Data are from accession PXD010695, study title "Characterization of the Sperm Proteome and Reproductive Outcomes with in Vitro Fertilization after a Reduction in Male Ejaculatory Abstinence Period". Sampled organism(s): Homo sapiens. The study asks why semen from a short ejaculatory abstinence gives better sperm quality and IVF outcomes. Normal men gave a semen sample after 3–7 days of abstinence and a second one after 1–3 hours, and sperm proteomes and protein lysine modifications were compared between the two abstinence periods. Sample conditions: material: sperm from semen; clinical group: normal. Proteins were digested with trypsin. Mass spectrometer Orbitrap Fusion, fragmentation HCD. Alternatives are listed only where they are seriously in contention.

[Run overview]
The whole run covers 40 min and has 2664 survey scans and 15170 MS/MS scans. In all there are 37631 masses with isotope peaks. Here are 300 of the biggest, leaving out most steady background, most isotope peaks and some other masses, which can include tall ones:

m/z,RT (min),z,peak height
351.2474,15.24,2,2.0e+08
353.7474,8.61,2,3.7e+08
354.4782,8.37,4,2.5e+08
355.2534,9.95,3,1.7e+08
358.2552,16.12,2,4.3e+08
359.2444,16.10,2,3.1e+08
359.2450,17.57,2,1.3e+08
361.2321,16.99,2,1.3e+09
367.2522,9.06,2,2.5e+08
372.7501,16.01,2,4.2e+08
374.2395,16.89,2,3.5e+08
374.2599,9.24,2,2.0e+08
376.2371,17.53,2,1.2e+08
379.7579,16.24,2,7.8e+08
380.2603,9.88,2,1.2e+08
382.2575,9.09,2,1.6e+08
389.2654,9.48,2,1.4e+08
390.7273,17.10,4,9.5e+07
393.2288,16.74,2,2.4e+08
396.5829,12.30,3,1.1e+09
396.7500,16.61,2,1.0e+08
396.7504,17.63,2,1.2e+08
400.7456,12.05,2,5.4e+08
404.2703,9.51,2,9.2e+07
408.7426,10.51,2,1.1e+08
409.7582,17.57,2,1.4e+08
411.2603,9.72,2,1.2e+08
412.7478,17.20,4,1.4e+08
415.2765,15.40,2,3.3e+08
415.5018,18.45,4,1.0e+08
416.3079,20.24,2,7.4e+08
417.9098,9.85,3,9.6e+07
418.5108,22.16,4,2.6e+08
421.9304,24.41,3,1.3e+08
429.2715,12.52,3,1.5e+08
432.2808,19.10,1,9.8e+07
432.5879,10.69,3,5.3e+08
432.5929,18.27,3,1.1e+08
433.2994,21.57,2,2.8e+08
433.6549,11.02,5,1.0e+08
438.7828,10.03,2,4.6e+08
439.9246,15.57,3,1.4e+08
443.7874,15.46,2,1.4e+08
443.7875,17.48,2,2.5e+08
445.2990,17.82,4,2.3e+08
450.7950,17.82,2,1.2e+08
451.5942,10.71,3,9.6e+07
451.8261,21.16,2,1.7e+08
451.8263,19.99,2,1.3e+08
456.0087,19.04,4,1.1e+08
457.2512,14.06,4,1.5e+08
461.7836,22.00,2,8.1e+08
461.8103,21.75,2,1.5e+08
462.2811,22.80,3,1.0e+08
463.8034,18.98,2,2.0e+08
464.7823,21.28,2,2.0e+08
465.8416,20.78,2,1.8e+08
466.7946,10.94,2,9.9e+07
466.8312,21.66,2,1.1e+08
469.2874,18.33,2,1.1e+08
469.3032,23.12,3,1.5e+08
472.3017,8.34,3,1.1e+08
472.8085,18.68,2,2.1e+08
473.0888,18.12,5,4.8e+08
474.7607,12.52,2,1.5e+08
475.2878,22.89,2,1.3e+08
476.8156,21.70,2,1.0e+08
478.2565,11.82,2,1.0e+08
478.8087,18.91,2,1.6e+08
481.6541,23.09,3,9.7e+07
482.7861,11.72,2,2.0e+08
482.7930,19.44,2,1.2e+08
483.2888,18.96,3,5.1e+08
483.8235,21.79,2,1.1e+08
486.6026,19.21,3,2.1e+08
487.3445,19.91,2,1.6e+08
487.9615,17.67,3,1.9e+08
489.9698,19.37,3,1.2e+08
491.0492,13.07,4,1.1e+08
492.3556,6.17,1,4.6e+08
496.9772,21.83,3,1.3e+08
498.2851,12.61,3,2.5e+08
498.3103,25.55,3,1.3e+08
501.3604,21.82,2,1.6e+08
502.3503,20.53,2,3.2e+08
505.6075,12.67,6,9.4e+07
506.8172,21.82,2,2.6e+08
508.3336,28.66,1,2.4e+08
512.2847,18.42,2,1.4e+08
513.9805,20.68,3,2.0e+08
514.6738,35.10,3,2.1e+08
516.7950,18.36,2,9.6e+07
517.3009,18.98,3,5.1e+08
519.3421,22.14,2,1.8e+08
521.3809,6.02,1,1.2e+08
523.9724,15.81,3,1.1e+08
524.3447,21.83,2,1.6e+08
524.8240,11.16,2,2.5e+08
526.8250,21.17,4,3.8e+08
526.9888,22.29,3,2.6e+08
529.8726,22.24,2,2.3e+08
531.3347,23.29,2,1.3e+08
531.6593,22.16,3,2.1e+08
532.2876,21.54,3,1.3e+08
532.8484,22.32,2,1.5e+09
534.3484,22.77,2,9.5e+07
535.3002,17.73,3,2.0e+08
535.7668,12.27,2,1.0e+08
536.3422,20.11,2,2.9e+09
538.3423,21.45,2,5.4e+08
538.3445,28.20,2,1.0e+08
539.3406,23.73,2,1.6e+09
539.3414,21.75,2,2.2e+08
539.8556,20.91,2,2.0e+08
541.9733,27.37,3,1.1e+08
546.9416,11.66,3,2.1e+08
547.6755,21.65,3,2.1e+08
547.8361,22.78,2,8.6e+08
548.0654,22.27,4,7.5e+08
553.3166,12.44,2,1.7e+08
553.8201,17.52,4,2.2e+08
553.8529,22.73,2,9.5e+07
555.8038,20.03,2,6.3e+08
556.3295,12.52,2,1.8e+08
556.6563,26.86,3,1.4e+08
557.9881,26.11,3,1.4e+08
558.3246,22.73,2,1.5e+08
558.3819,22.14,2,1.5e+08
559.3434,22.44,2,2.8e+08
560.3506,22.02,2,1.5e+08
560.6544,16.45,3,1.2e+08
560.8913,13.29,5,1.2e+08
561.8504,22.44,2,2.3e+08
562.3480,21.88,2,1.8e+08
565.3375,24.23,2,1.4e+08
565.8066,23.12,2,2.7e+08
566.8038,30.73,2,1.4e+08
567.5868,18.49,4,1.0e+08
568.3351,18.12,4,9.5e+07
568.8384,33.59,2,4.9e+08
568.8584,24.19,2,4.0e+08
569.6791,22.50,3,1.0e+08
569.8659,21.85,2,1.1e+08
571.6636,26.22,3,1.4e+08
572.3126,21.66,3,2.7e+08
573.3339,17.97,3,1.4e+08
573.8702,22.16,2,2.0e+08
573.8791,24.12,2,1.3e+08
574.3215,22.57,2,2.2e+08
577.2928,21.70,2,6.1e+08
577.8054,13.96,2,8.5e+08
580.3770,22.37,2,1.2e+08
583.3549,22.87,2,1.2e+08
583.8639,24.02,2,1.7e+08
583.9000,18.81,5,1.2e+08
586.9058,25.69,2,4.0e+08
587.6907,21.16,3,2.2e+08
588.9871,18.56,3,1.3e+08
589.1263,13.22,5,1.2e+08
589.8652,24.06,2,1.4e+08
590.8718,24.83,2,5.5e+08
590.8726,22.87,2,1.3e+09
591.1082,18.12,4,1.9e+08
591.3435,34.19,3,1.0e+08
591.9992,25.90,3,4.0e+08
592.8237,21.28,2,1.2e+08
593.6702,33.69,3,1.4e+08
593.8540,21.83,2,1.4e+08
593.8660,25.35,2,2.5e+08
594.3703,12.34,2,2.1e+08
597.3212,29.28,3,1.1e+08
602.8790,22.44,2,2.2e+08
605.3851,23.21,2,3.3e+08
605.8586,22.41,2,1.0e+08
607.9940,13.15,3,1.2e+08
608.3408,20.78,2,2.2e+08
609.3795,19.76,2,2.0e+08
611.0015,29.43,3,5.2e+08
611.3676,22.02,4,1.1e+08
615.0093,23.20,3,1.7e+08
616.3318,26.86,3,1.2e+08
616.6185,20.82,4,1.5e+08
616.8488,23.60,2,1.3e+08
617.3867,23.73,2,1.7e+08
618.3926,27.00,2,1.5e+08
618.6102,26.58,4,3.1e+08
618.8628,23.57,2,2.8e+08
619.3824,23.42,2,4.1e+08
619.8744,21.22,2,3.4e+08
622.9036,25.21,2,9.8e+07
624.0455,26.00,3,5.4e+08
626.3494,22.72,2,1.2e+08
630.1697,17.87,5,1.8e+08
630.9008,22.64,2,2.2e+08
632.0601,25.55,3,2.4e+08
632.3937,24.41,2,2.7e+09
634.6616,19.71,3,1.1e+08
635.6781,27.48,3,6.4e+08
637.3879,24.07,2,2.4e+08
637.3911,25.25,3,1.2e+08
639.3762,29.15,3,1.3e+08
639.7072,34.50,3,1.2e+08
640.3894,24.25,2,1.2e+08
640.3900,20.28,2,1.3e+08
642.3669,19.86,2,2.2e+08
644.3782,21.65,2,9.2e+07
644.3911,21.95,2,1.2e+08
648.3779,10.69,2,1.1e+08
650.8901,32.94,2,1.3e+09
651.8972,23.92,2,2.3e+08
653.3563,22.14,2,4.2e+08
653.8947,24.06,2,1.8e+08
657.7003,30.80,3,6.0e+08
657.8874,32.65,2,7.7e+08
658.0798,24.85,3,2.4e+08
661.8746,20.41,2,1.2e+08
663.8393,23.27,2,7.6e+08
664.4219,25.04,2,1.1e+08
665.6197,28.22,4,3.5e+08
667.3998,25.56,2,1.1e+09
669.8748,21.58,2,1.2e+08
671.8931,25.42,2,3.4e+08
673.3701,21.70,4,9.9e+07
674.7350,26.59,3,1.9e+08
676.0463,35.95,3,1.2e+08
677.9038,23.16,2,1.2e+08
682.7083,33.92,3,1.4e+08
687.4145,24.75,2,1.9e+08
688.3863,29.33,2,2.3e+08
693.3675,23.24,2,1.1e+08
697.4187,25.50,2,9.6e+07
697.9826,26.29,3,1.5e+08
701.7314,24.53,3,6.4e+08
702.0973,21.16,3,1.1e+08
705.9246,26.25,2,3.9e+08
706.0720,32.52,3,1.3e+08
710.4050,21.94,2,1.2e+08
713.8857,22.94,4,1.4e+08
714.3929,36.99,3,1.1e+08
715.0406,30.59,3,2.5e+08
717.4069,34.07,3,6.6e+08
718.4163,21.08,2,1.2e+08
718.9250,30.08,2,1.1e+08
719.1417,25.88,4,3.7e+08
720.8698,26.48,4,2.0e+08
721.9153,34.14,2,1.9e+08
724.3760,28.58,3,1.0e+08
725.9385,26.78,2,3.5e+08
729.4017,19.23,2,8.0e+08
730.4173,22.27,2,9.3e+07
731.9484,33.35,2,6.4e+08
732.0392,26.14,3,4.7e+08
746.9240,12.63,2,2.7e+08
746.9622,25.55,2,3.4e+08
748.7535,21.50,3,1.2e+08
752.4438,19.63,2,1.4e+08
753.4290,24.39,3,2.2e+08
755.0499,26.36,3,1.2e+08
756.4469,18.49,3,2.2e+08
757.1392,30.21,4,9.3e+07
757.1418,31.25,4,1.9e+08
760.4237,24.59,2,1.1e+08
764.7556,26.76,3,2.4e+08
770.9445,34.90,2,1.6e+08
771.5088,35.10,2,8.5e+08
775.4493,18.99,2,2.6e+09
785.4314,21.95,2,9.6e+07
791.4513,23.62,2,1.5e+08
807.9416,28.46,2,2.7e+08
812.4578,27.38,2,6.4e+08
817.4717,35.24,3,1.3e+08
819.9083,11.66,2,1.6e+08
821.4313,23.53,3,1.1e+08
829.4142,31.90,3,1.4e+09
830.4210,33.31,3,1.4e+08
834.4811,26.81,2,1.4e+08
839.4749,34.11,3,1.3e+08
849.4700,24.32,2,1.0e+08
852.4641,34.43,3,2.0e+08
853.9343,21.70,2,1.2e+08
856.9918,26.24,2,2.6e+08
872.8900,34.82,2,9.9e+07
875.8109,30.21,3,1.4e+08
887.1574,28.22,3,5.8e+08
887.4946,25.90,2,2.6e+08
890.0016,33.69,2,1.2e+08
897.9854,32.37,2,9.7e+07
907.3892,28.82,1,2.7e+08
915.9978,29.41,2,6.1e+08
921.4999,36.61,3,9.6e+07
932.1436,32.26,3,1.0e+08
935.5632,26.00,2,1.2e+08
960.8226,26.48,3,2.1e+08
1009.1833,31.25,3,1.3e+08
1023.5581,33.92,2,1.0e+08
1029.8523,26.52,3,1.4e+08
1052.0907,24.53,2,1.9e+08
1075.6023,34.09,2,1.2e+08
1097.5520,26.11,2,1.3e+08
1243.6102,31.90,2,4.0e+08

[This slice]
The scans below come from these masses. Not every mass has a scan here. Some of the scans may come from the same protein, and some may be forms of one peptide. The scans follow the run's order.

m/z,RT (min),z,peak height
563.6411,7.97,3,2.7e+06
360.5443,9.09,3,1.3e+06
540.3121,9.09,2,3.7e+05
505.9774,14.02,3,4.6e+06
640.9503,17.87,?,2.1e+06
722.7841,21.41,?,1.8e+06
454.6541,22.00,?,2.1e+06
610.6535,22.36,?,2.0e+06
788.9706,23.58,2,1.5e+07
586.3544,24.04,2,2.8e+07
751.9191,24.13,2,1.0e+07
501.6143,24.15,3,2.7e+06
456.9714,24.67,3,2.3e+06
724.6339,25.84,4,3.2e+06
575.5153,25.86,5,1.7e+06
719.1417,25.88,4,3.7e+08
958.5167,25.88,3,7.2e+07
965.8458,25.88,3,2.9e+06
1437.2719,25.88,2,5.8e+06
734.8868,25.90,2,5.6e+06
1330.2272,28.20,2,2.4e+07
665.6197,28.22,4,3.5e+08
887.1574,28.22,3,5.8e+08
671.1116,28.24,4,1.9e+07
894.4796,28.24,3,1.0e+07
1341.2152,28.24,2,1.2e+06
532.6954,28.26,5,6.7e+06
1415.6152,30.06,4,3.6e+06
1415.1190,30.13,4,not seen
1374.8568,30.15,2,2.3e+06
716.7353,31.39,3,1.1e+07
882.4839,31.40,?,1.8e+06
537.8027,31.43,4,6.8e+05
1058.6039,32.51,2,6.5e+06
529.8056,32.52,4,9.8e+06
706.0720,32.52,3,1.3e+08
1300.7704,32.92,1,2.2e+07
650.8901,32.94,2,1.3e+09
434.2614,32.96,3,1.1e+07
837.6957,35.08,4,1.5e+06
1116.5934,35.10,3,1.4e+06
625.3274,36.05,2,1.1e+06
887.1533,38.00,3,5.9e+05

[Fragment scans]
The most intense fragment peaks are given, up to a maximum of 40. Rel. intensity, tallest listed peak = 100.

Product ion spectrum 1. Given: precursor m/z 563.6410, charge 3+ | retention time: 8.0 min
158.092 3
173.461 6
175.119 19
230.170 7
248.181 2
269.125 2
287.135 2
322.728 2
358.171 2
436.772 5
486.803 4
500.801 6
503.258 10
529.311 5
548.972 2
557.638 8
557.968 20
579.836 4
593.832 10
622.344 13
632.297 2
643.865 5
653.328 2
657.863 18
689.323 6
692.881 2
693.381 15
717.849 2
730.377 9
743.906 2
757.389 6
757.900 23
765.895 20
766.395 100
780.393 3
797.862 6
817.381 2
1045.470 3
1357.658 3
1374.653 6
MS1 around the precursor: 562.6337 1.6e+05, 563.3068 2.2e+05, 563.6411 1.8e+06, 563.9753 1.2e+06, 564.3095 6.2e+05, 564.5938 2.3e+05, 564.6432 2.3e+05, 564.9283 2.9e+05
Matched peaks: 175.12 y1, 503.26 y5, 632.30 y6, 689.32 y7, 817.38 y8, 1045.47 y11, 322.73 b2^2+, 436.77 b5^2+, 500.80 b6^2+, 529.31 b7^2+, 593.83 b8^2+, 622.34 b9^2+, 657.86 b10^2+, 693.38 b11^2+, 757.90 b12^2+, 158.09 y1-17, 287.14 y2-17, 358.17 y3-17, 557.64 p-18^3+, 557.97 p-17^3+, 230.17 intact tag
Potential peptides: {"(tmt)-GK(tmt)GGNQGEGAAER": "secure, 99%"}
Source protein: Acyl-CoA 6-desaturase (FADS2, O95864)

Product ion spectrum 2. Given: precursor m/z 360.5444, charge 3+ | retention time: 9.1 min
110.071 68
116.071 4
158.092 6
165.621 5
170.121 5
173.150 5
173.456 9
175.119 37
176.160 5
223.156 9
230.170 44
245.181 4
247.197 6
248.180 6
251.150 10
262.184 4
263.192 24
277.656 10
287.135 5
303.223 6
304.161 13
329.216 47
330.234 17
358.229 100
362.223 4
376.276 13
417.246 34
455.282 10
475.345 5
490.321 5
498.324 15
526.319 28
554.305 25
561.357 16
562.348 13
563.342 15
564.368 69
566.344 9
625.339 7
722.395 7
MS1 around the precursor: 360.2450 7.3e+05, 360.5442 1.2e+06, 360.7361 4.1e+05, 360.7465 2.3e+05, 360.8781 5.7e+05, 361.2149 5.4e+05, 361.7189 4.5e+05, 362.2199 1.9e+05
Matched peaks: 175.12 y1, 304.16 y2, 417.25 y3, 554.31 y4, 277.66 y4^2+, 625.34 y5, 722.40 y6, 358.23 b1, 455.28 b2, 526.32 b3, 158.09 y1-17, 287.14 y2-17, 330.23 a1, 498.32 a3, 223.16 HL-28 internal, 251.15 HL internal, 110.07 imm(H), 230.17 intact tag
Potential peptides: {"(tmt)-QPAHLER": "secure, 99%"}
Source protein: BBSome complex member BBS7 (BBS7, Q8IWZ6)

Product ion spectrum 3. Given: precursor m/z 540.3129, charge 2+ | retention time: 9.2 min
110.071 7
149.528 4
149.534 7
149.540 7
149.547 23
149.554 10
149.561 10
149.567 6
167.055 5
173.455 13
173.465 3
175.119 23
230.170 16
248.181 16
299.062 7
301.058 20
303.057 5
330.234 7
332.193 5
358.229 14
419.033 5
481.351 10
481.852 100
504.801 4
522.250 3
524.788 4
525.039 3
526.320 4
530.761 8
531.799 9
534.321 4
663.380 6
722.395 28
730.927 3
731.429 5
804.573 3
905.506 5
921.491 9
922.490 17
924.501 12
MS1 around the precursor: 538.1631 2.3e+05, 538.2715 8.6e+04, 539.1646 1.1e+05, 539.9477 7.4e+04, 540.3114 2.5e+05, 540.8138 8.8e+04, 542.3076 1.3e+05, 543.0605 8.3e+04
The same neutral mass as scan 2, at another charge and at about the same time. Shared peaks include that scan's b1, b3, y1 and y6.
Matched peaks: 175.12 y1, 722.40 y6, 358.23 b1, 526.32 b3, 663.38 b4, 332.19 b4^2+, 905.51 b6, 330.23 a1, 531.80 p-17^2+, 110.07 imm(H), 230.17 intact tag
Potential peptides: {"(tmt)-QPAHLER": "favoured, 80%"}
Source protein: BBSome complex member BBS7 (BBS7, Q8IWZ6), if the peptide is right

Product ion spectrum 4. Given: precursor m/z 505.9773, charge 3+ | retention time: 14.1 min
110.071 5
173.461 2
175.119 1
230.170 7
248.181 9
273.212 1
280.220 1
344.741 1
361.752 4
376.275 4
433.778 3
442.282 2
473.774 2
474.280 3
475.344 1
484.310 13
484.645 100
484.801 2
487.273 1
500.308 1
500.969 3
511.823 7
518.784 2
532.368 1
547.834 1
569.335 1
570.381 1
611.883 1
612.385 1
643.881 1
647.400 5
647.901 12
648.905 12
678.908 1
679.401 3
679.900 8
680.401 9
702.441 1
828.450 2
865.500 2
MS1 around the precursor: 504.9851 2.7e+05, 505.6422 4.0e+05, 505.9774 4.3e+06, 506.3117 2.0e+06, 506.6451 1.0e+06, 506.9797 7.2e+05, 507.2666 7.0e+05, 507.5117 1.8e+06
Matched peaks: 376.28 y1, 475.34 y2, 865.50 y6-64, 484.65 p-64^3+, 500.31 p-17^3+, 230.17 intact tag
Potential peptides: {"(tmt)-K(tmt)YGSM(ox)VK(tmt)": "probable, 90%"}
Source protein: Protein SPMIP1 (SPMIP1, A0A1B0GUX0)

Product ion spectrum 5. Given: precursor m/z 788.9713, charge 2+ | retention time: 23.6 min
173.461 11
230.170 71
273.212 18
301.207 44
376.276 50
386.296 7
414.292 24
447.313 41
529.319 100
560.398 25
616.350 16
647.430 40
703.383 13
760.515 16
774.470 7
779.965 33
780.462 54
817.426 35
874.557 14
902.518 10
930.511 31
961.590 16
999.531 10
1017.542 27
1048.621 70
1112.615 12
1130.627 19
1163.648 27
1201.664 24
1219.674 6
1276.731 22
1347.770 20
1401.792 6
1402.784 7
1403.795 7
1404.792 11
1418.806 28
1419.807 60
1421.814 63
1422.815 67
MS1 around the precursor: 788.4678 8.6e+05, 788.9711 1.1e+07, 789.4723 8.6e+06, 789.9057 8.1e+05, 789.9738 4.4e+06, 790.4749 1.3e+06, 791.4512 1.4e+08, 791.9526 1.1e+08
Matched peaks: 376.28 y1, 447.31 y2, 560.40 y3, 647.43 y4, 760.52 y5, 874.56 y6, 961.59 y7, 1048.62 y8, 1163.65 y9, 1276.73 y10, 301.21 b1, 414.29 b2, 529.32 b3, 616.35 b4, 703.38 b5, 817.43 b6, 930.51 b7, 1017.54 b8, 1130.63 b9, 1201.66 b10, 999.53 b8-18, 1112.62 b9-18, 273.21 a1, 386.30 a2, 902.52 a7, 779.97 p-18^2+, 780.46 p-17^2+, 230.17 intact tag
Potential peptides: {"(tmt)-ALDSSNLSLAK(tmt)": "secure, 99%"}
Source protein: RIB43A-like with coiled-coils protein 2 (RIBC2, Q9H4K1)

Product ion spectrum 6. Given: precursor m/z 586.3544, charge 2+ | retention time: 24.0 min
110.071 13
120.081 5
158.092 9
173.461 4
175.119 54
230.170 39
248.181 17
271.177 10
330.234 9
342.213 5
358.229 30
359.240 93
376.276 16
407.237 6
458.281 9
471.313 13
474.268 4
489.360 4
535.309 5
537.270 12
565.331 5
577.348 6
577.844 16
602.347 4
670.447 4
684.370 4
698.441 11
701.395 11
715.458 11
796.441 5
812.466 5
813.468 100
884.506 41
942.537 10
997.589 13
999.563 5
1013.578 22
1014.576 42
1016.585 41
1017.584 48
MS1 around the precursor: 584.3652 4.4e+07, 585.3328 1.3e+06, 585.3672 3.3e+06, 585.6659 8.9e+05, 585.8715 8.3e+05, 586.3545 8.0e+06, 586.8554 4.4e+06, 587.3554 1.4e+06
Matched peaks: 175.12 y1, 359.24 y3, 474.27 y4, 701.40 y6, 358.23 b1, 471.31 b2, 698.44 b4, 813.47 b5, 884.51 b6, 997.59 b7, 158.09 y1-17, 271.18 y2-17, 342.21 y3-17, 684.37 y6-17, 796.44 b5-17, 330.23 a1, 670.45 a4, 577.35 p-18^2+, 577.84 p-17^2+, 230.17 intact tag
Potential peptides: {"(tmt)-QLNIDALR": "secure, 99%"}
Source protein: Protein SPMIP1 (SPMIP1, A0A1B0GUX0)

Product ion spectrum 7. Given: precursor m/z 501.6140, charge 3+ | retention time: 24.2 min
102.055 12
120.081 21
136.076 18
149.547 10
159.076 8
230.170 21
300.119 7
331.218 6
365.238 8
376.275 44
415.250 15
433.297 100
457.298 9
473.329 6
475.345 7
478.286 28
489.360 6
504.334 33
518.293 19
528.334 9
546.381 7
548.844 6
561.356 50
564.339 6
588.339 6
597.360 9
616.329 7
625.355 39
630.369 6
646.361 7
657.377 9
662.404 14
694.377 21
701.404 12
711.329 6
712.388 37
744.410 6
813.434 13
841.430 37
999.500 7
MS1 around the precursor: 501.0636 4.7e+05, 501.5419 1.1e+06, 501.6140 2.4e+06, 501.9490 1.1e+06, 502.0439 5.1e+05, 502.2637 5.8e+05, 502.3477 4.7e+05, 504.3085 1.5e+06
Matched peaks: 376.28 y1, 433.30 y2, 504.33 y3, 561.36 y4, 662.40 y5, 331.22 b1, 478.29 b2, 625.36 b3, 712.39 b4, 841.43 b5, 999.50 b7, 694.38 b4-18, 597.36 a3, 813.43 a5, 159.08 TG internal, 102.06 imm(E), 120.08 imm(F), 230.17 intact tag
Potential peptides: {"(tmt)-TFFSETGAGK(tmt)": "secure, 99%"}
Source protein: Tubulin alpha-3C chain (TUBA3C, P0DPH7) (or a close relative)

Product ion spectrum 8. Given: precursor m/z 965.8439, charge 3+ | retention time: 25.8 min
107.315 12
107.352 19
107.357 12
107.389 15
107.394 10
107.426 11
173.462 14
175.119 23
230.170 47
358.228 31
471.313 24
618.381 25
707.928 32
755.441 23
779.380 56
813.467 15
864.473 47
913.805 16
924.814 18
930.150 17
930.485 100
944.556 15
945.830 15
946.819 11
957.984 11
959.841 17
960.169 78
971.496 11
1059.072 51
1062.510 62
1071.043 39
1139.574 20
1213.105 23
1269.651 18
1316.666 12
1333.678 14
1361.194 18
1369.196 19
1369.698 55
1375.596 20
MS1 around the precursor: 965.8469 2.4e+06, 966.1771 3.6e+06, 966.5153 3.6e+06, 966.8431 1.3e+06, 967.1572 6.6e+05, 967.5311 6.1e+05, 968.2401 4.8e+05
Matched peaks: 175.12 y1, 779.38 y7, 1071.04 y17^2+, 1139.57 y18^2+, 1213.11 y19^2+, 1269.65 y20^2+, 358.23 b1, 471.31 b2, 618.38 b3, 755.44 b4, 1059.07 b14^2+, 1361.19 b20^2+, 959.84 p-18^3+, 960.17 p-17^3+, 230.17 intact tag
Potential peptides: {"(tmt)-QLFHPEQLITGK(tmt)EDAANNYAR and a sodium ion in place of a proton (+21.982 Da), position not fixed by the fragments": "uncertain, 40%"}
Source protein: Tubulin alpha-3C chain (TUBA3C, P0DPH7) (or a close relative), if the peptide is right

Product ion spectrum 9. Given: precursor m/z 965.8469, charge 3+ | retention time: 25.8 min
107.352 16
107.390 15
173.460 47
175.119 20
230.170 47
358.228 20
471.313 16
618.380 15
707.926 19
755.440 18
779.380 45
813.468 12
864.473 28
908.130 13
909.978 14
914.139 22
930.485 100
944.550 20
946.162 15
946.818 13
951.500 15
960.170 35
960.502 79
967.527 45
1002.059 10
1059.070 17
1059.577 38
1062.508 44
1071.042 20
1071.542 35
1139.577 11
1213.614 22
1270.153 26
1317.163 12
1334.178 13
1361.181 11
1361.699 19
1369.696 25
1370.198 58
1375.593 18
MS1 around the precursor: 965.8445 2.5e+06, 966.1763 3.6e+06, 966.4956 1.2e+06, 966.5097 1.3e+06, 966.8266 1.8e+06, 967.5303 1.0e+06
Matched peaks: 175.12 y1, 779.38 y7, 1071.04 y17^2+, 1139.58 y18^2+, 358.23 b1, 471.31 b2, 618.38 b3, 755.44 b4, 1059.07 b14^2+, 1317.16 b19-17^2+, 960.17 p-17^3+, 230.17 intact tag, 960.50 p-17^3+ 13C, 1059.58 b14^2+ 13C, 1071.54 y17^2+ 13C
Potential peptides: {"(tmt)-QLFHPEQLITGK(tmt)EDAANNYAR plus a sodium ion in place of a proton (+21.982 Da), site not determined": "uncertain, 40%"}
Source protein: Tubulin alpha-3C chain (TUBA3C, P0DPH7) (or a close relative), if the peptide is right

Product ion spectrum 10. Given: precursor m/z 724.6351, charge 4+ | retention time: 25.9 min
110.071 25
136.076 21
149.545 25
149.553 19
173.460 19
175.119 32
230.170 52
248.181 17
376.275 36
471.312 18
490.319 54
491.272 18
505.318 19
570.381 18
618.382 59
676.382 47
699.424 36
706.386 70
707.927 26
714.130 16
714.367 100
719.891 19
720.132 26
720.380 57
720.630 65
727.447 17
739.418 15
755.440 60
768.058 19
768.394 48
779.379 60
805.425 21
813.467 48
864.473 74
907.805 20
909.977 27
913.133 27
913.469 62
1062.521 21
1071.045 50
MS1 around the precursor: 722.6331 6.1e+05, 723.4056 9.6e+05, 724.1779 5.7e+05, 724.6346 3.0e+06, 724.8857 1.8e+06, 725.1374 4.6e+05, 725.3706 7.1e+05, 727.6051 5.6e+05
Matched peaks: 175.12 y1, 779.38 y7, 1071.05 y17^2+, 714.37 y17^3+, 471.31 b2, 618.38 b3, 755.44 b4, 706.39 b14^3+, 907.81 b20^3+, 1062.52 y17-17^2+, 727.45 a4, 720.13 p-18^4+, 720.38 p-17^4+, 110.07 imm(H), 136.08 imm(Y), 230.17 intact tag, 720.63 p-17^4+ 13C
Potential peptides: {"(tmt)-QLFHPEQLITGK(tmt)EDAANNYAR and a sodium ion in place of a proton (+21.982 Da), position not fixed by the fragments": "uncertain, 40%"}
Source protein: Tubulin alpha-3C chain (TUBA3C, P0DPH7) (or a close relative), if the peptide is right

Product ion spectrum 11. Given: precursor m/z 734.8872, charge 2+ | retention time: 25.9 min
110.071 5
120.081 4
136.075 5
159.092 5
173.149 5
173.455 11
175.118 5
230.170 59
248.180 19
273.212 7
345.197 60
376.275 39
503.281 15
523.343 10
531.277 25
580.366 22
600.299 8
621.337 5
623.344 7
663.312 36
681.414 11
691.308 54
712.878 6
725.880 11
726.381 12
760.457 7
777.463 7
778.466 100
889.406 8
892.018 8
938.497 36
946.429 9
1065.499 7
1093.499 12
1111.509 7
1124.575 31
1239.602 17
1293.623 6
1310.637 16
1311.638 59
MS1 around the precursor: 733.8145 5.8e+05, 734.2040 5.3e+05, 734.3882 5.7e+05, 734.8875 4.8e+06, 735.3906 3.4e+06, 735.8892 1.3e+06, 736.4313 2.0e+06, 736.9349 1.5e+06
Matched peaks: 376.28 y1, 523.34 y2, 580.37 y3, 681.41 y4, 778.47 y5, 938.50 y6, 1124.58 y7, 345.20 b1, 531.28 b2, 691.31 b3, 889.41 b5, 946.43 b6, 1093.50 b7, 760.46 y5-18, 503.28 a2, 663.31 a3, 1065.50 a7, 725.88 p-18^2+, 120.08 imm(F), 159.09 imm(W), 230.17 intact tag, 726.38 p-18^2+ 13C
Potential peptides: {"(tmt)-DWC(cam)PTGFK(tmt)": "secure, 99%"}
Source protein: Tubulin alpha-3C chain (TUBA3C, P0DPH7) (or a close relative)

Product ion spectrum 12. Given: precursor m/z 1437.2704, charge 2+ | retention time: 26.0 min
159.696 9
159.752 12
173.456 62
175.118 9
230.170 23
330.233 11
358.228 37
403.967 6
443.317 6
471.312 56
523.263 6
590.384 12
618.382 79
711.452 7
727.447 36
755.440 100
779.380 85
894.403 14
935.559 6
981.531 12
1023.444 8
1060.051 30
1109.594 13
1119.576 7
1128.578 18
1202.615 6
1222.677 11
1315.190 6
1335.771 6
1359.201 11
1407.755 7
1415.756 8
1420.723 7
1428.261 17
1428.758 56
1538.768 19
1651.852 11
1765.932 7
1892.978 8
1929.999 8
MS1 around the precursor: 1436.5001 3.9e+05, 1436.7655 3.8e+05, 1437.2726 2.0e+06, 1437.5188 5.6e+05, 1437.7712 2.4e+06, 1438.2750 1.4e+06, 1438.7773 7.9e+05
Matched peaks: 175.12 y1, 523.26 y4, 779.38 y7, 894.40 y8, 1023.44 y9, 1538.77 y12, 1651.85 y13, 1892.98 y15, 1060.05 y17^2+, 1128.58 y18^2+, 358.23 b1, 471.31 b2, 618.38 b3, 755.44 b4, 981.53 b6, 1109.59 b7, 1222.68 b8, 1335.77 b9, 1119.58 y18-18^2+, 330.23 a1, 443.32 a2, 590.38 a3, 727.45 a4, 1428.26 p-18^2+, 1428.76 p-17^2+, 230.17 intact tag
Potential peptides: {"(tmt)-QLFHPEQLITGK(tmt)EDAANNYAR": "secure, 99%"}
Source protein: Tubulin alpha-3C chain (TUBA3C, P0DPH7) (or a close relative)

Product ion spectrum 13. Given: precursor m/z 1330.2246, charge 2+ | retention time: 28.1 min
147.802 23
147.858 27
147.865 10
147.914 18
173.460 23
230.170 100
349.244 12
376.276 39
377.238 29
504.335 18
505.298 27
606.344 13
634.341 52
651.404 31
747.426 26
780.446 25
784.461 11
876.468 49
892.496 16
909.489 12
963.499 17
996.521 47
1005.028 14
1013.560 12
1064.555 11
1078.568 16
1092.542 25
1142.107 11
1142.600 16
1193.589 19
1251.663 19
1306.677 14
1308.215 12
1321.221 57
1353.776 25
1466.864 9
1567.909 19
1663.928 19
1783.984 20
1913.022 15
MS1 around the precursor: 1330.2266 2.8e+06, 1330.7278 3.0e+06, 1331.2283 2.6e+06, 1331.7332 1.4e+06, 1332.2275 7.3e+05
Matched peaks: 376.28 y1, 504.34 y2, 651.40 y3, 780.45 y4, 909.49 y5, 996.52 y6, 1353.78 y7, 1466.86 y8, 1567.91 y9, 784.46 y9^2+, 1783.98 y11, 892.50 y11^2+, 1913.02 y12, 1013.56 y13^2+, 1142.11 y15^2+, 377.24 b1, 505.30 b2, 634.34 b3, 747.43 b4, 876.47 b5, 963.50 b6, 1092.54 b7, 1193.59 b8, 1306.68 b9, 1663.93 b10, 1005.03 b13^2+, 1078.57 b14^2+, 1142.60 b15^2+, 349.24 a1, 606.34 a3, 1321.22 p-18^2+, 230.17 intact tag
Potential peptides: {"(tmt)-FQELESETLK(tmt)SEEFQK(tmt)": "secure, 99%"}
Source protein: Prostatic acid phosphatase (ACP3, P15309)

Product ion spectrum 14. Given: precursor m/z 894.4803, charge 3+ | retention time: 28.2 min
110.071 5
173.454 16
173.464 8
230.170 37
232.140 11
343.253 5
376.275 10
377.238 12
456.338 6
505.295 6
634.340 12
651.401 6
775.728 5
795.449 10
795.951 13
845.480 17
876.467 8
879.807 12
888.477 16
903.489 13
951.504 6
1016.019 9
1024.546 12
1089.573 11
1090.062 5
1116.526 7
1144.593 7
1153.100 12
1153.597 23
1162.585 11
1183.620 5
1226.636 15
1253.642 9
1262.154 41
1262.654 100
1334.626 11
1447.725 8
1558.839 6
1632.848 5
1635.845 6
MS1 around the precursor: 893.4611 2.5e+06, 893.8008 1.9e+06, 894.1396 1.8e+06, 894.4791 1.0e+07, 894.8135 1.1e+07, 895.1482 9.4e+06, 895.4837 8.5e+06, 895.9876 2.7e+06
Compared with scan 13, the neutral mass is about 21.98 Da heavier. Shared peaks include scan 13's b1, b2, b3, b5, y1 and y3. Moved by the same mass, divided by the ion's charge: scan 13's b13^2+ to 1016.02, b15^2+ to 1153.60, y9^2+ to 795.45, y11^2+ to 903.49, y13^2+ to 1024.55.
Matched peaks: 376.28 y1, 651.40 y3, 795.45 y9^2+, 903.49 y11^2+, 1024.55 y13^2+, 1153.10 y15^2+, 377.24 b1, 505.30 b2, 634.34 b3, 876.47 b5, 951.50 b12^2+, 1016.02 b13^2+, 1153.60 b15^2+, 1144.59 b15-18^2+, 888.48 p-18^3+, 230.17 intact tag, 795.95 y9^2+ 13C
Potential peptides: {"(tmt)-FQELESETLK(tmt)SEEFQK(tmt), carrying a sodium ion in place of a proton (+21.982 Da) at an undetermined site": "probable, 90%"}
Source protein: Prostatic acid phosphatase (ACP3, P15309)

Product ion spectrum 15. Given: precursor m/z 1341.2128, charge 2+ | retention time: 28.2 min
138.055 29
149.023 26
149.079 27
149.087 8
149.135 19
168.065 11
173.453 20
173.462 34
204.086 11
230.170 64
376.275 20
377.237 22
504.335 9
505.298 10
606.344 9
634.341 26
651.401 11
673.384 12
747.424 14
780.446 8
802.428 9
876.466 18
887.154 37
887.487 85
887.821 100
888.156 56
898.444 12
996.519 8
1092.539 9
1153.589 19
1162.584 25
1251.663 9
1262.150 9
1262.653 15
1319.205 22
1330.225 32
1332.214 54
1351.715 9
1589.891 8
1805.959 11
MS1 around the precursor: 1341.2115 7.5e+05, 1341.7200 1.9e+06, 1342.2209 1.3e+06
Same neutral mass as scan 14, at another charge and at about the same time. A modification may sit on another residue here, which would move the fragments between the two sites. Recurring here: that scan's b1, b2, b3, b5, b15^2+, y1 and y3.
Matched peaks: 376.28 y1, 504.34 y2, 651.40 y3, 802.43 y4, 1589.89 y9, 1805.96 y11, 377.24 b1, 505.30 b2, 634.34 b3, 747.42 b4, 876.47 b5, 1092.54 b7, 1153.59 b15^2+, 606.34 a3, 1332.21 p-18^2+, 230.17 intact tag
Potential peptides: {"(tmt)-FQELESETLK(tmt)SEEFQK(tmt) with a sodium ion in place of a proton (+21.982 Da); the site is not settled": "probable, 90%"}
Source protein: Prostatic acid phosphatase (ACP3, P15309)

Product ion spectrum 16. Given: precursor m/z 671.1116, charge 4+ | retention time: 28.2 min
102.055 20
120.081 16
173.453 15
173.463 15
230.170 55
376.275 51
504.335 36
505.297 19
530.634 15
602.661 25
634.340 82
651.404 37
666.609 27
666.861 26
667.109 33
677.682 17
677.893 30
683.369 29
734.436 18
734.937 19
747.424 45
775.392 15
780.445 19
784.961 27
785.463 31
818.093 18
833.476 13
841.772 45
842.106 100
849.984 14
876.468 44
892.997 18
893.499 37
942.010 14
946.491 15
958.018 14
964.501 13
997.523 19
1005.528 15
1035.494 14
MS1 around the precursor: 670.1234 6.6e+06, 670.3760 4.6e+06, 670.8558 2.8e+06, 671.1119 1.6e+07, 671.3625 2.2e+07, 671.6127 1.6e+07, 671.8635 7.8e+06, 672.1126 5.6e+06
The same neutral mass as scan 14, at another charge and at about the same time. A modification may sit on another residue here, which would move the fragments between the two sites. Shared peaks include scan 14's b2, b3, b5, y1 and y3.
Matched peaks: 376.28 y1, 504.34 y2, 651.40 y3, 780.45 y4, 602.66 y11^3+, 683.37 y13^3+, 505.30 b2, 634.34 b3, 747.42 b4, 876.47 b5, 666.61 p-18^4+, 666.86 p-17^4+, 102.06 imm(E), 120.08 imm(F), 230.17 intact tag, 667.11 p-17^4+ 13C
Potential peptides: {"(tmt)-FQELESETLK(tmt)SEEFQK(tmt) plus a sodium ion in place of a proton (+21.982 Da), site not determined": "probable, 90%"}
Source protein: Prostatic acid phosphatase (ACP3, P15309)

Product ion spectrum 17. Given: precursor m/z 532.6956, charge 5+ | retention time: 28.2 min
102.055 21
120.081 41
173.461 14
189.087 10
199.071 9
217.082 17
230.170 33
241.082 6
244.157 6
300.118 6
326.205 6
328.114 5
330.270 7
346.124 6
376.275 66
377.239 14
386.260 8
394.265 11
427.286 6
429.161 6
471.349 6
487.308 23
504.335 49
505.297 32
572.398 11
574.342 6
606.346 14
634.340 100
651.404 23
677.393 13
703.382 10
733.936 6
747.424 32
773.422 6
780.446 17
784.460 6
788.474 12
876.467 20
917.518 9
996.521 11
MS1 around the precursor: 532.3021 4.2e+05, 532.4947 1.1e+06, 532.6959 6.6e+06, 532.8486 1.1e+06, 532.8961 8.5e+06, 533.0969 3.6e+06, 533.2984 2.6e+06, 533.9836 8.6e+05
The same neutral mass as scan 13, at another charge and at about the same time. Recurring here: scan 13's b4, b5, y1, y2, y3, y4, y6 and y9^2+.
Matched peaks: 376.28 y1, 504.34 y2, 651.40 y3, 326.21 y3^2+, 780.45 y4, 996.52 y6, 677.39 y7^2+, 733.94 y8^2+, 784.46 y9^2+, 377.24 b1, 505.30 b2, 634.34 b3, 747.42 b4, 876.47 b5, 487.31 y2-17, 244.16 y2-17^2+, 606.35 a3, 189.09 ES-28 internal, 199.07 ES-18 internal, 217.08 ES internal, 328.11 ESE-18 internal, 346.12 ESE internal, 471.35 LK(tmt) internal, 572.40 TLK(tmt) internal, 574.34 K(tmt)SE internal, 703.38 K(tmt)SEE internal, 102.06 imm(E), 120.08 imm(F), 230.17 intact tag
Potential peptides: {"(tmt)-FQELESETLK(tmt)SEEFQK(tmt)": "secure, 99%"}
Source protein: Prostatic acid phosphatase (ACP3, P15309)

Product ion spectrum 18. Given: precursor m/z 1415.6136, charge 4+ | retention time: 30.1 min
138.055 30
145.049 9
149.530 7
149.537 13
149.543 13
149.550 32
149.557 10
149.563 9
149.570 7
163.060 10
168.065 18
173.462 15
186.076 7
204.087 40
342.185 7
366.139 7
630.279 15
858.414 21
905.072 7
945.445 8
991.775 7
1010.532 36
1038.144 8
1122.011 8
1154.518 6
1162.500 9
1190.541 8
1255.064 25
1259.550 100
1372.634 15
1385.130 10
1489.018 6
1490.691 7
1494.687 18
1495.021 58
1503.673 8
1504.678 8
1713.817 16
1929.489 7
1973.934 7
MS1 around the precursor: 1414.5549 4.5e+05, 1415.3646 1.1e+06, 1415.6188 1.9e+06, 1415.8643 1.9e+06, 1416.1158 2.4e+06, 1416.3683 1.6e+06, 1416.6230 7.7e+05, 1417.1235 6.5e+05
Matched peaks: none
Potential peptides: no confident match

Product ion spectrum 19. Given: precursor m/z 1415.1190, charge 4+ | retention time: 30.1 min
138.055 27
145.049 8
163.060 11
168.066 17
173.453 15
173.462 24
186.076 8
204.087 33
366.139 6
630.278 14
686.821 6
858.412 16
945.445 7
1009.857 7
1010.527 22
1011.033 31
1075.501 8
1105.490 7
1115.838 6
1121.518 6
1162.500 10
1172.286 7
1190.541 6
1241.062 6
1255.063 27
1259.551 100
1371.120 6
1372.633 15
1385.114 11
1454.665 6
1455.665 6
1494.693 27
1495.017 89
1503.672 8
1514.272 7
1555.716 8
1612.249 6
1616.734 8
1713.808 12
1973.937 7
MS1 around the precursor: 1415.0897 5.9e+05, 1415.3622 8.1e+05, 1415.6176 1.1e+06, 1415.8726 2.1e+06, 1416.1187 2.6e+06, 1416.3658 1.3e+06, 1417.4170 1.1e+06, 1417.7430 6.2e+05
Matched peaks: none
Potential peptides: unidentified

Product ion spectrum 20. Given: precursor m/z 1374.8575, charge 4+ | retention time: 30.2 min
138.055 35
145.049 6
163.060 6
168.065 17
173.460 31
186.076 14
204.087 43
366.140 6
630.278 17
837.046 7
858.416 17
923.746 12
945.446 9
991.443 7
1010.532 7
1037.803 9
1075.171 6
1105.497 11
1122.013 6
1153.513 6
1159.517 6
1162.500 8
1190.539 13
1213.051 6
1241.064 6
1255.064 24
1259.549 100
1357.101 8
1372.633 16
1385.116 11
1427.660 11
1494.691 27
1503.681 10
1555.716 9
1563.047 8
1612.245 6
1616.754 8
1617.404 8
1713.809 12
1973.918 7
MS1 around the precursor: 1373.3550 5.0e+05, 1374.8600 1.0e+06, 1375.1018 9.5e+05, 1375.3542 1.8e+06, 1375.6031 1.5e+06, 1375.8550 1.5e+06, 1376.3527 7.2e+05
Matched peaks: none
Potential peptides: no confident match

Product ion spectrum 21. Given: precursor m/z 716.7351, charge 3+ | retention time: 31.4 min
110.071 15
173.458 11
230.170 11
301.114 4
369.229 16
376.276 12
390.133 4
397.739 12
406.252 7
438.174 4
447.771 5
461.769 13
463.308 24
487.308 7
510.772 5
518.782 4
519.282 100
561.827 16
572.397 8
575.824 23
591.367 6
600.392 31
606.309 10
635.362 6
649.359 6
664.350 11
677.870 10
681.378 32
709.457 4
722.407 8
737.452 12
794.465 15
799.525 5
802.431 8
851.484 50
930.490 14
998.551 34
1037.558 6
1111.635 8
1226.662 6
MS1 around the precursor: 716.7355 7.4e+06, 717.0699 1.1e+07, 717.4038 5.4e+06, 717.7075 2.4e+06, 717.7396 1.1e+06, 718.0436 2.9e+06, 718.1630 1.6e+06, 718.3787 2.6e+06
Matched peaks: 376.28 y1, 463.31 y2, 681.38 y3, 851.48 y5, 998.55 y6, 1111.64 y7, 1226.66 y8, 487.31 b3, 600.39 b4, 737.45 b5, 369.23 b5^2+, 794.47 b6, 397.74 b6^2+, 461.77 b7^2+, 1037.56 b8, 519.28 b8^2+, 575.82 b9^2+, 649.36 b10^2+, 677.87 b11^2+, 664.35 y3-17, 510.77 b8-17^2+, 572.40 a4, 709.46 a5, 301.11 GQD internal, 438.17 HGQD internal, 110.07 imm(H), 230.17 intact tag
Potential peptides: {"(tmt)-LSGLHGQDLFGIW(diox)SK(tmt)": "probable, 90%"}
Source protein: Prostatic acid phosphatase (ACP3, P15309)

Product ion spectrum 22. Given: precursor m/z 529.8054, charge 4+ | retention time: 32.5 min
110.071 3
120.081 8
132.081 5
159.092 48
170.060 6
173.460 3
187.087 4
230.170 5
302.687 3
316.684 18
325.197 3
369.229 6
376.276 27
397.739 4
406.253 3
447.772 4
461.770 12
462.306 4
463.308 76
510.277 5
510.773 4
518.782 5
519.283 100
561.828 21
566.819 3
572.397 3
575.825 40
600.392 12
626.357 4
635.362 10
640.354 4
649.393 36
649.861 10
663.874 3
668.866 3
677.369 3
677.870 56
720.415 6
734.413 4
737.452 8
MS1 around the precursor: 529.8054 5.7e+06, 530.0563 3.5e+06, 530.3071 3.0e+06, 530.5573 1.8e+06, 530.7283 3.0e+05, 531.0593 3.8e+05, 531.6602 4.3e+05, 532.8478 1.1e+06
Compared with scan 21, this peptide measures about 31.99 Da lighter. Recurring here: scan 21's b5^2+, b6^2+, b7^2+, b8^2+, b9^2+, b11^2+, y1 and y2. Moved by the same mass: scan 21's y3 to 649.39.
Matched peaks: 376.28 y1, 463.31 y2, 649.39 y3, 325.20 y3^2+, 600.39 b4, 737.45 b5, 369.23 b5^2+, 397.74 b6^2+, 461.77 b7^2+, 519.28 b8^2+, 575.83 b9^2+, 677.87 b11^2+, 734.41 b12^2+, 316.68 y3-17^2+, 510.28 b8-18^2+, 510.77 b8-17^2+, 566.82 b9-18^2+, 640.35 b10-18^2+, 668.87 b11-18^2+, 572.40 a4, 110.07 imm(H), 120.08 imm(F), 159.09 imm(W), 230.17 intact tag
Potential peptides: {"(tmt)-LSGLHGQDLFGIWSK(tmt)": "secure, 99%"}
Source protein: Prostatic acid phosphatase (ACP3, P15309)

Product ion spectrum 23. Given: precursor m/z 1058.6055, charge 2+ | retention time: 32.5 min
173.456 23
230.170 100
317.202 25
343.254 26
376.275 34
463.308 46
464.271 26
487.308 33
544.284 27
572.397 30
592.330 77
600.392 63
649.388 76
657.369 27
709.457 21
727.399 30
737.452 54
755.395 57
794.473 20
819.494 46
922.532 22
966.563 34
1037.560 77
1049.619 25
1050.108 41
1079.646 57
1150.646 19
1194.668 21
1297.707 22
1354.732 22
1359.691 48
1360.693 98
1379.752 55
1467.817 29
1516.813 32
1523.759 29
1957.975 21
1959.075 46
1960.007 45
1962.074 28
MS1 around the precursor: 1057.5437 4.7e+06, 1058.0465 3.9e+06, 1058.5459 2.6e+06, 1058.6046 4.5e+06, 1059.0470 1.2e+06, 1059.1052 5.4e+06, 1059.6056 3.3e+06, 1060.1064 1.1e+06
The same neutral mass as scan 22, in a different charge state and at about the same time. Recurring here: that scan's b4, b5, y1, y2 and y3.
Matched peaks: 376.28 y1, 463.31 y2, 649.39 y3, 819.49 y5, 966.56 y6, 1079.65 y7, 1194.67 y8, 1379.75 y10, 1516.81 y11, 343.25 b1, 487.31 b3, 600.39 b4, 737.45 b5, 794.47 b6, 922.53 b7, 1037.56 b8, 1150.65 b9, 1297.71 b10, 1354.73 b11, 1467.82 b12, 572.40 a4, 709.46 a5, 230.17 intact tag
Potential peptides: {"(tmt)-LSGLHGQDLFGIWSK(tmt)": "secure, 99%"}
Source protein: Prostatic acid phosphatase (ACP3, P15309)

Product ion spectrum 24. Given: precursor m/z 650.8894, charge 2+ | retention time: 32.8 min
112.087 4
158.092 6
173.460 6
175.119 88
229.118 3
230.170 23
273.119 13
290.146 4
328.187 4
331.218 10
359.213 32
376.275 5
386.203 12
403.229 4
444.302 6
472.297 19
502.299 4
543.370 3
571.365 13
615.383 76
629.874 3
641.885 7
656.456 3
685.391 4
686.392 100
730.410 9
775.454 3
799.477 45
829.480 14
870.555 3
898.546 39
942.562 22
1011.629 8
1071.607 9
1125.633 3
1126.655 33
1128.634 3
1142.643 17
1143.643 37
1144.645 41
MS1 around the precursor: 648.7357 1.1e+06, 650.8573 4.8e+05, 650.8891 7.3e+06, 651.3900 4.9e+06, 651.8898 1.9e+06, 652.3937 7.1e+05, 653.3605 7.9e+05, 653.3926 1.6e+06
Matched peaks: 175.12 y1, 290.15 y2, 403.23 y3, 502.30 y4, 615.38 y5, 730.41 y6, 829.48 y7, 942.56 y8, 359.21 b1, 472.30 b2, 571.37 b3, 686.39 b4, 799.48 b5, 898.55 b6, 1011.63 b7, 1126.66 b8, 158.09 y1-17, 273.12 y2-17, 386.20 y3-17, 331.22 a1, 444.30 a2, 543.37 a3, 870.56 a6, 641.89 p-18^2+, 229.12 DL internal, 328.19 IVD internal, 112.09 imm(R-17), 230.17 intact tag
Potential peptides: {"(tmt)-EIVDLVLDR": "secure, 99%"}
Source protein: Tubulin alpha-3C chain (TUBA3C, P0DPH7) (or a close relative)

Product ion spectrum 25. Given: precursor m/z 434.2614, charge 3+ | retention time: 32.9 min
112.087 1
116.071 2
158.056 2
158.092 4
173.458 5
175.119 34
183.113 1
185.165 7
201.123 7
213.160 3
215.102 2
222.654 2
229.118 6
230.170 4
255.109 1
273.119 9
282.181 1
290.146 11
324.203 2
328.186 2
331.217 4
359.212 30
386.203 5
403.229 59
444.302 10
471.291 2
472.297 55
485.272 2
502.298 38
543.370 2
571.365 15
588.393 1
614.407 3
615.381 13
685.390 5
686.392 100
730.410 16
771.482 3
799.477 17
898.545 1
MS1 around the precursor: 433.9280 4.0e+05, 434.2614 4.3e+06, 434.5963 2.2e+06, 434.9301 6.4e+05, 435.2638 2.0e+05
The same neutral mass as scan 24, at another charge and at about the same time. The peaks in common include that scan's b5, b6, y1, y2, y3, y4, y5 and y6.
Matched peaks: 175.12 y1, 290.15 y2, 403.23 y3, 502.30 y4, 615.38 y5, 730.41 y6, 359.21 b1, 472.30 b2, 571.37 b3, 686.39 b4, 799.48 b5, 898.55 b6, 158.09 y1-17, 273.12 y2-17, 386.20 y3-17, 485.27 y4-17, 331.22 a1, 444.30 a2, 543.37 a3, 771.48 a5, 185.17 IV-28 internal, 201.12 DL-28 internal, 213.16 IV internal, 215.10 VD internal, 229.12 DL internal, 328.19 IVD internal, 112.09 imm(R-17), 230.17 intact tag
Potential peptides: {"(tmt)-EIVDLVLDR": "secure, 99%"}
Source protein: Tubulin alpha-3C chain (TUBA3C, P0DPH7) (or a close relative)

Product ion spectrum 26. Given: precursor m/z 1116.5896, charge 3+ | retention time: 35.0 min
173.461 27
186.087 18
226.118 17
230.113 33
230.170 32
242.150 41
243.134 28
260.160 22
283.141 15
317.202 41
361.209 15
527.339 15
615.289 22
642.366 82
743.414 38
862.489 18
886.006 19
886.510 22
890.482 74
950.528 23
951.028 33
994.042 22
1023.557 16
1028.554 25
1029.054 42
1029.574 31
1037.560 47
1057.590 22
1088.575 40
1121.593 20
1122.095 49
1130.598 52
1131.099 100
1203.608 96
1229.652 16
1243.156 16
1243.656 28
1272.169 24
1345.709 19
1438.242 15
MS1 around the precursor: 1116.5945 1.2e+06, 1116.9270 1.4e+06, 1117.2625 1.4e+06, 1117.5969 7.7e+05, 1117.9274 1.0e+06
Matched peaks: 260.16 y2, 361.21 y3, 1229.65 y20^2+, 317.20 b1, 527.34 b3, 642.37 b4, 743.41 b5, 890.48 b6, 1088.58 b8, 1203.61 b9, 886.01 b12^2+, 950.53 b13^2+, 994.04 b14^2+, 1037.56 b15^2+, 1130.60 b16^2+, 1243.16 b18^2+, 242.15 y2-18, 243.13 y2-17, 1028.55 b15-18^2+, 1029.05 b15-17^2+, 1121.59 b16-18^2+, 1122.10 b16-17^2+, 862.49 a6, 186.09 QG internal, 226.12 PQ internal, 230.11 TQ internal, 283.14 PQG internal, 615.29 PQGFGQ internal, 230.17 intact tag, 886.51 b12^2+ 13C, 951.03 b13^2+ 13C, 1131.10 b16^2+ 13C, 1243.66 b18^2+ 13C
Potential peptides: {"(tmt)-SPIDTFPTDPIK(tmt)ESSWPQGFGQLTQL": "secure, 99%"}
Source protein: Prostatic acid phosphatase (ACP3, P15309)

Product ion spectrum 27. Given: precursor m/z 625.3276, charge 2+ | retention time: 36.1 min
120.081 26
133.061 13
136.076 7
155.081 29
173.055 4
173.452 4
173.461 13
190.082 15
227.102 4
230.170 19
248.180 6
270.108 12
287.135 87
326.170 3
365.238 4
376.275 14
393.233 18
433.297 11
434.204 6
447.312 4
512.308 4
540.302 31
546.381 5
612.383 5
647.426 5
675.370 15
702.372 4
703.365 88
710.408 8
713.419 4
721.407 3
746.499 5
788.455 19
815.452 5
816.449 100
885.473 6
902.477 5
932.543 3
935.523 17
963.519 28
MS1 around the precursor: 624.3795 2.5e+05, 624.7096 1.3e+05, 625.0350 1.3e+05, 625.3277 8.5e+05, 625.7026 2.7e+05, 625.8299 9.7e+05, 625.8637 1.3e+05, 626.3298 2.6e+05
Matched peaks: 133.06 y1, 190.08 y2, 287.14 y3, 434.20 y4, 393.23 b1, 540.30 b2, 703.37 b3, 816.45 b4, 963.52 b5, 173.06 y2-17, 270.11 y3-17, 365.24 a1, 512.31 a2, 675.37 a3, 788.46 a4, 935.52 a5, 155.08 PG internal, 120.08 imm(F), 136.08 imm(Y), 230.17 intact tag
Potential peptides: {"(tmt)-YFYLFPGN": "secure, 99%"}
Source protein: Caspase-4 (CASP4, P49662) (or a close relative)

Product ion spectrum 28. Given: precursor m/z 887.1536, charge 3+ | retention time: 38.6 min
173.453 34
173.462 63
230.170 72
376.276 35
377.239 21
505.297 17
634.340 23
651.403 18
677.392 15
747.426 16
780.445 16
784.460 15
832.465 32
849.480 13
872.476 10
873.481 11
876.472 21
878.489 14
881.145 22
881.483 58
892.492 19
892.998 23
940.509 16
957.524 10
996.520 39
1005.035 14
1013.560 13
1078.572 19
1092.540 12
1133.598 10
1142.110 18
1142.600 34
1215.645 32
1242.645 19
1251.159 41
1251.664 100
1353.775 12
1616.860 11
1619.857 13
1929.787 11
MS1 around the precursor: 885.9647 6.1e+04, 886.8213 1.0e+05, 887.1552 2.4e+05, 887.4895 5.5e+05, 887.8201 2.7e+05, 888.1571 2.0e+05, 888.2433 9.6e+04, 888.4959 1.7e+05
The same neutral mass as scan 17, in a different charge state, but 10 min later. Recurring here: scan 17's b4, b5, y1, y3, y4, y6, y7^2+ and y9^2+.
Matched peaks: 376.28 y1, 651.40 y3, 780.45 y4, 996.52 y6, 1353.78 y7, 677.39 y7^2+, 784.46 y9^2+, 892.49 y11^2+, 1013.56 y13^2+, 1142.11 y15^2+, 377.24 b1, 505.30 b2, 634.34 b3, 747.43 b4, 876.47 b5, 1092.54 b7, 832.47 b10^2+, 940.51 b12^2+, 1005.04 b13^2+, 1078.57 b14^2+, 1142.60 b15^2+, 881.15 p-18^3+, 881.48 p-17^3+, 230.17 intact tag, 893.00 y11^2+ 13C
Potential peptides: {"(tmt)-FQELESETLK(tmt)SEEFQK(tmt)": "secure, 99%"}
Source protein: Prostatic acid phosphatase (ACP3, P15309)

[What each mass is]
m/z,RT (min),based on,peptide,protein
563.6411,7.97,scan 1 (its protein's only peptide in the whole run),(tmt)-GK(tmt)GGNQGEGAAER,FADS2 (rests on one peptide)
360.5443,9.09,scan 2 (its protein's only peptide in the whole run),(tmt)-QPAHLER,BBS7 (rests on one peptide)
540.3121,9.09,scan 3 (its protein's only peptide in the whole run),(tmt)-QPAHLER (uncertain),"BBS7, if the peptide is right (rests on one peptide)"
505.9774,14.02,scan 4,(tmt)-K(tmt)YGSM(ox)VK(tmt),SPMIP1
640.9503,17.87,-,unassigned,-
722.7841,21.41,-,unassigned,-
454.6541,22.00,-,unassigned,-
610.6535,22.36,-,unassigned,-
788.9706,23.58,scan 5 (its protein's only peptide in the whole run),(tmt)-ALDSSNLSLAK(tmt),RIBC2 (rests on one peptide)
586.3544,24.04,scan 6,(tmt)-QLNIDALR,SPMIP1
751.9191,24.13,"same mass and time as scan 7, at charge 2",(tmt)-TFFSETGAGK(tmt),TUBA3C (or a close relative)
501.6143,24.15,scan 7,(tmt)-TFFSETGAGK(tmt),TUBA3C (or a close relative)
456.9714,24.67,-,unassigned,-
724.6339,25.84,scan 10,"(tmt)-QLFHPEQLITGK(tmt)EDAANNYAR, carrying a sodium ion in place of a proton (+21.982 Da) at an undetermined site (only a guess)","TUBA3C (or a close relative), if the peptide is right"
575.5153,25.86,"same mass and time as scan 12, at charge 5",(tmt)-QLFHPEQLITGK(tmt)EDAANNYAR,TUBA3C (or a close relative)
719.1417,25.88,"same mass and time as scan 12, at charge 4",(tmt)-QLFHPEQLITGK(tmt)EDAANNYAR,TUBA3C (or a close relative)
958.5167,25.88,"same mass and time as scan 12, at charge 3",(tmt)-QLFHPEQLITGK(tmt)EDAANNYAR,TUBA3C (or a close relative)
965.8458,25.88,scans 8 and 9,"(tmt)-QLFHPEQLITGK(tmt)EDAANNYAR, carrying a sodium ion in place of a proton (+21.982 Da) at an undetermined site (only a guess)","TUBA3C (or a close relative), if the peptide is right"
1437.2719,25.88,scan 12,(tmt)-QLFHPEQLITGK(tmt)EDAANNYAR,TUBA3C (or a close relative)
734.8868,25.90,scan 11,(tmt)-DWC(cam)PTGFK(tmt),TUBA3C (or a close relative)
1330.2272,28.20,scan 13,(tmt)-FQELESETLK(tmt)SEEFQK(tmt),ACP3
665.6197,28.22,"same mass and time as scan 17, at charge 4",(tmt)-FQELESETLK(tmt)SEEFQK(tmt),ACP3
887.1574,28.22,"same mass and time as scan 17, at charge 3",(tmt)-FQELESETLK(tmt)SEEFQK(tmt),ACP3
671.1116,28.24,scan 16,(tmt)-FQELESETLK(tmt)SEEFQK(tmt) with a sodium ion in place of a proton (+21.982 Da); the site is not settled,ACP3
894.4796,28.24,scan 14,(tmt)-FQELESETLK(tmt)SEEFQK(tmt) with a sodium ion in place of a proton (+21.982 Da) (unlocalised),ACP3
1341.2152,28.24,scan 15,"(tmt)-FQELESETLK(tmt)SEEFQK(tmt) plus a sodium ion in place of a proton (+21.982 Da), site not determined",ACP3
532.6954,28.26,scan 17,(tmt)-FQELESETLK(tmt)SEEFQK(tmt),ACP3
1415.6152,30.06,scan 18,unassigned,-
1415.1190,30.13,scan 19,unassigned,-
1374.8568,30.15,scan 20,unassigned,-
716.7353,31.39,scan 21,(tmt)-LSGLHGQDLFGIW(diox)SK(tmt),ACP3
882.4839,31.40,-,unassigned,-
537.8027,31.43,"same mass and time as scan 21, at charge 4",(tmt)-LSGLHGQDLFGIW(diox)SK(tmt),ACP3
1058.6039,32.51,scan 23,(tmt)-LSGLHGQDLFGIWSK(tmt),ACP3
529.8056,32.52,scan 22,(tmt)-LSGLHGQDLFGIWSK(tmt),ACP3
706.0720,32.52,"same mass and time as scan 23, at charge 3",(tmt)-LSGLHGQDLFGIWSK(tmt),ACP3
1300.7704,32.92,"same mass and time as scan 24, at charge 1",(tmt)-EIVDLVLDR,TUBA3C (or a close relative)
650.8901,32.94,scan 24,(tmt)-EIVDLVLDR,TUBA3C (or a close relative)
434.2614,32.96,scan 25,(tmt)-EIVDLVLDR,TUBA3C (or a close relative)
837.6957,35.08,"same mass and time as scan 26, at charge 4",(tmt)-SPIDTFPTDPIK(tmt)ESSWPQGFGQLTQL,ACP3
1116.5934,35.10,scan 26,(tmt)-SPIDTFPTDPIK(tmt)ESSWPQGFGQLTQL,ACP3
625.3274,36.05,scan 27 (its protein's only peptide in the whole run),(tmt)-YFYLFPGN,CASP4 (or a close relative) (rests on one peptide)
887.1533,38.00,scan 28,(tmt)-FQELESETLK(tmt)SEEFQK(tmt),ACP3

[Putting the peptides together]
- Scans 4 and 6: 2 peptides of Protein SPMIP1 (SPMIP1, A0A1B0GUX0). These scans cover residues 4-11 and 32-38 of its 176 residues.
- Scans 7, 11, 12, 24 and 25: 4 peptides of Tubulin alpha-3C chain (TUBA3C, P0DPH7). These scans cover residues 51-60, 85-105, 113-121 and 345-352 of its 450 residues. Each could also come from a close relative. Scans 8, 9 and 10 may belong here too.
- Scans 13, 14, 15, 16, 17, 21, 22, 23, 26 and 28: 3 peptides of Prostatic acid phosphatase (ACP3, P15309). These scans cover residues 48-73, 164-179 and 194-208 of its 386 residues.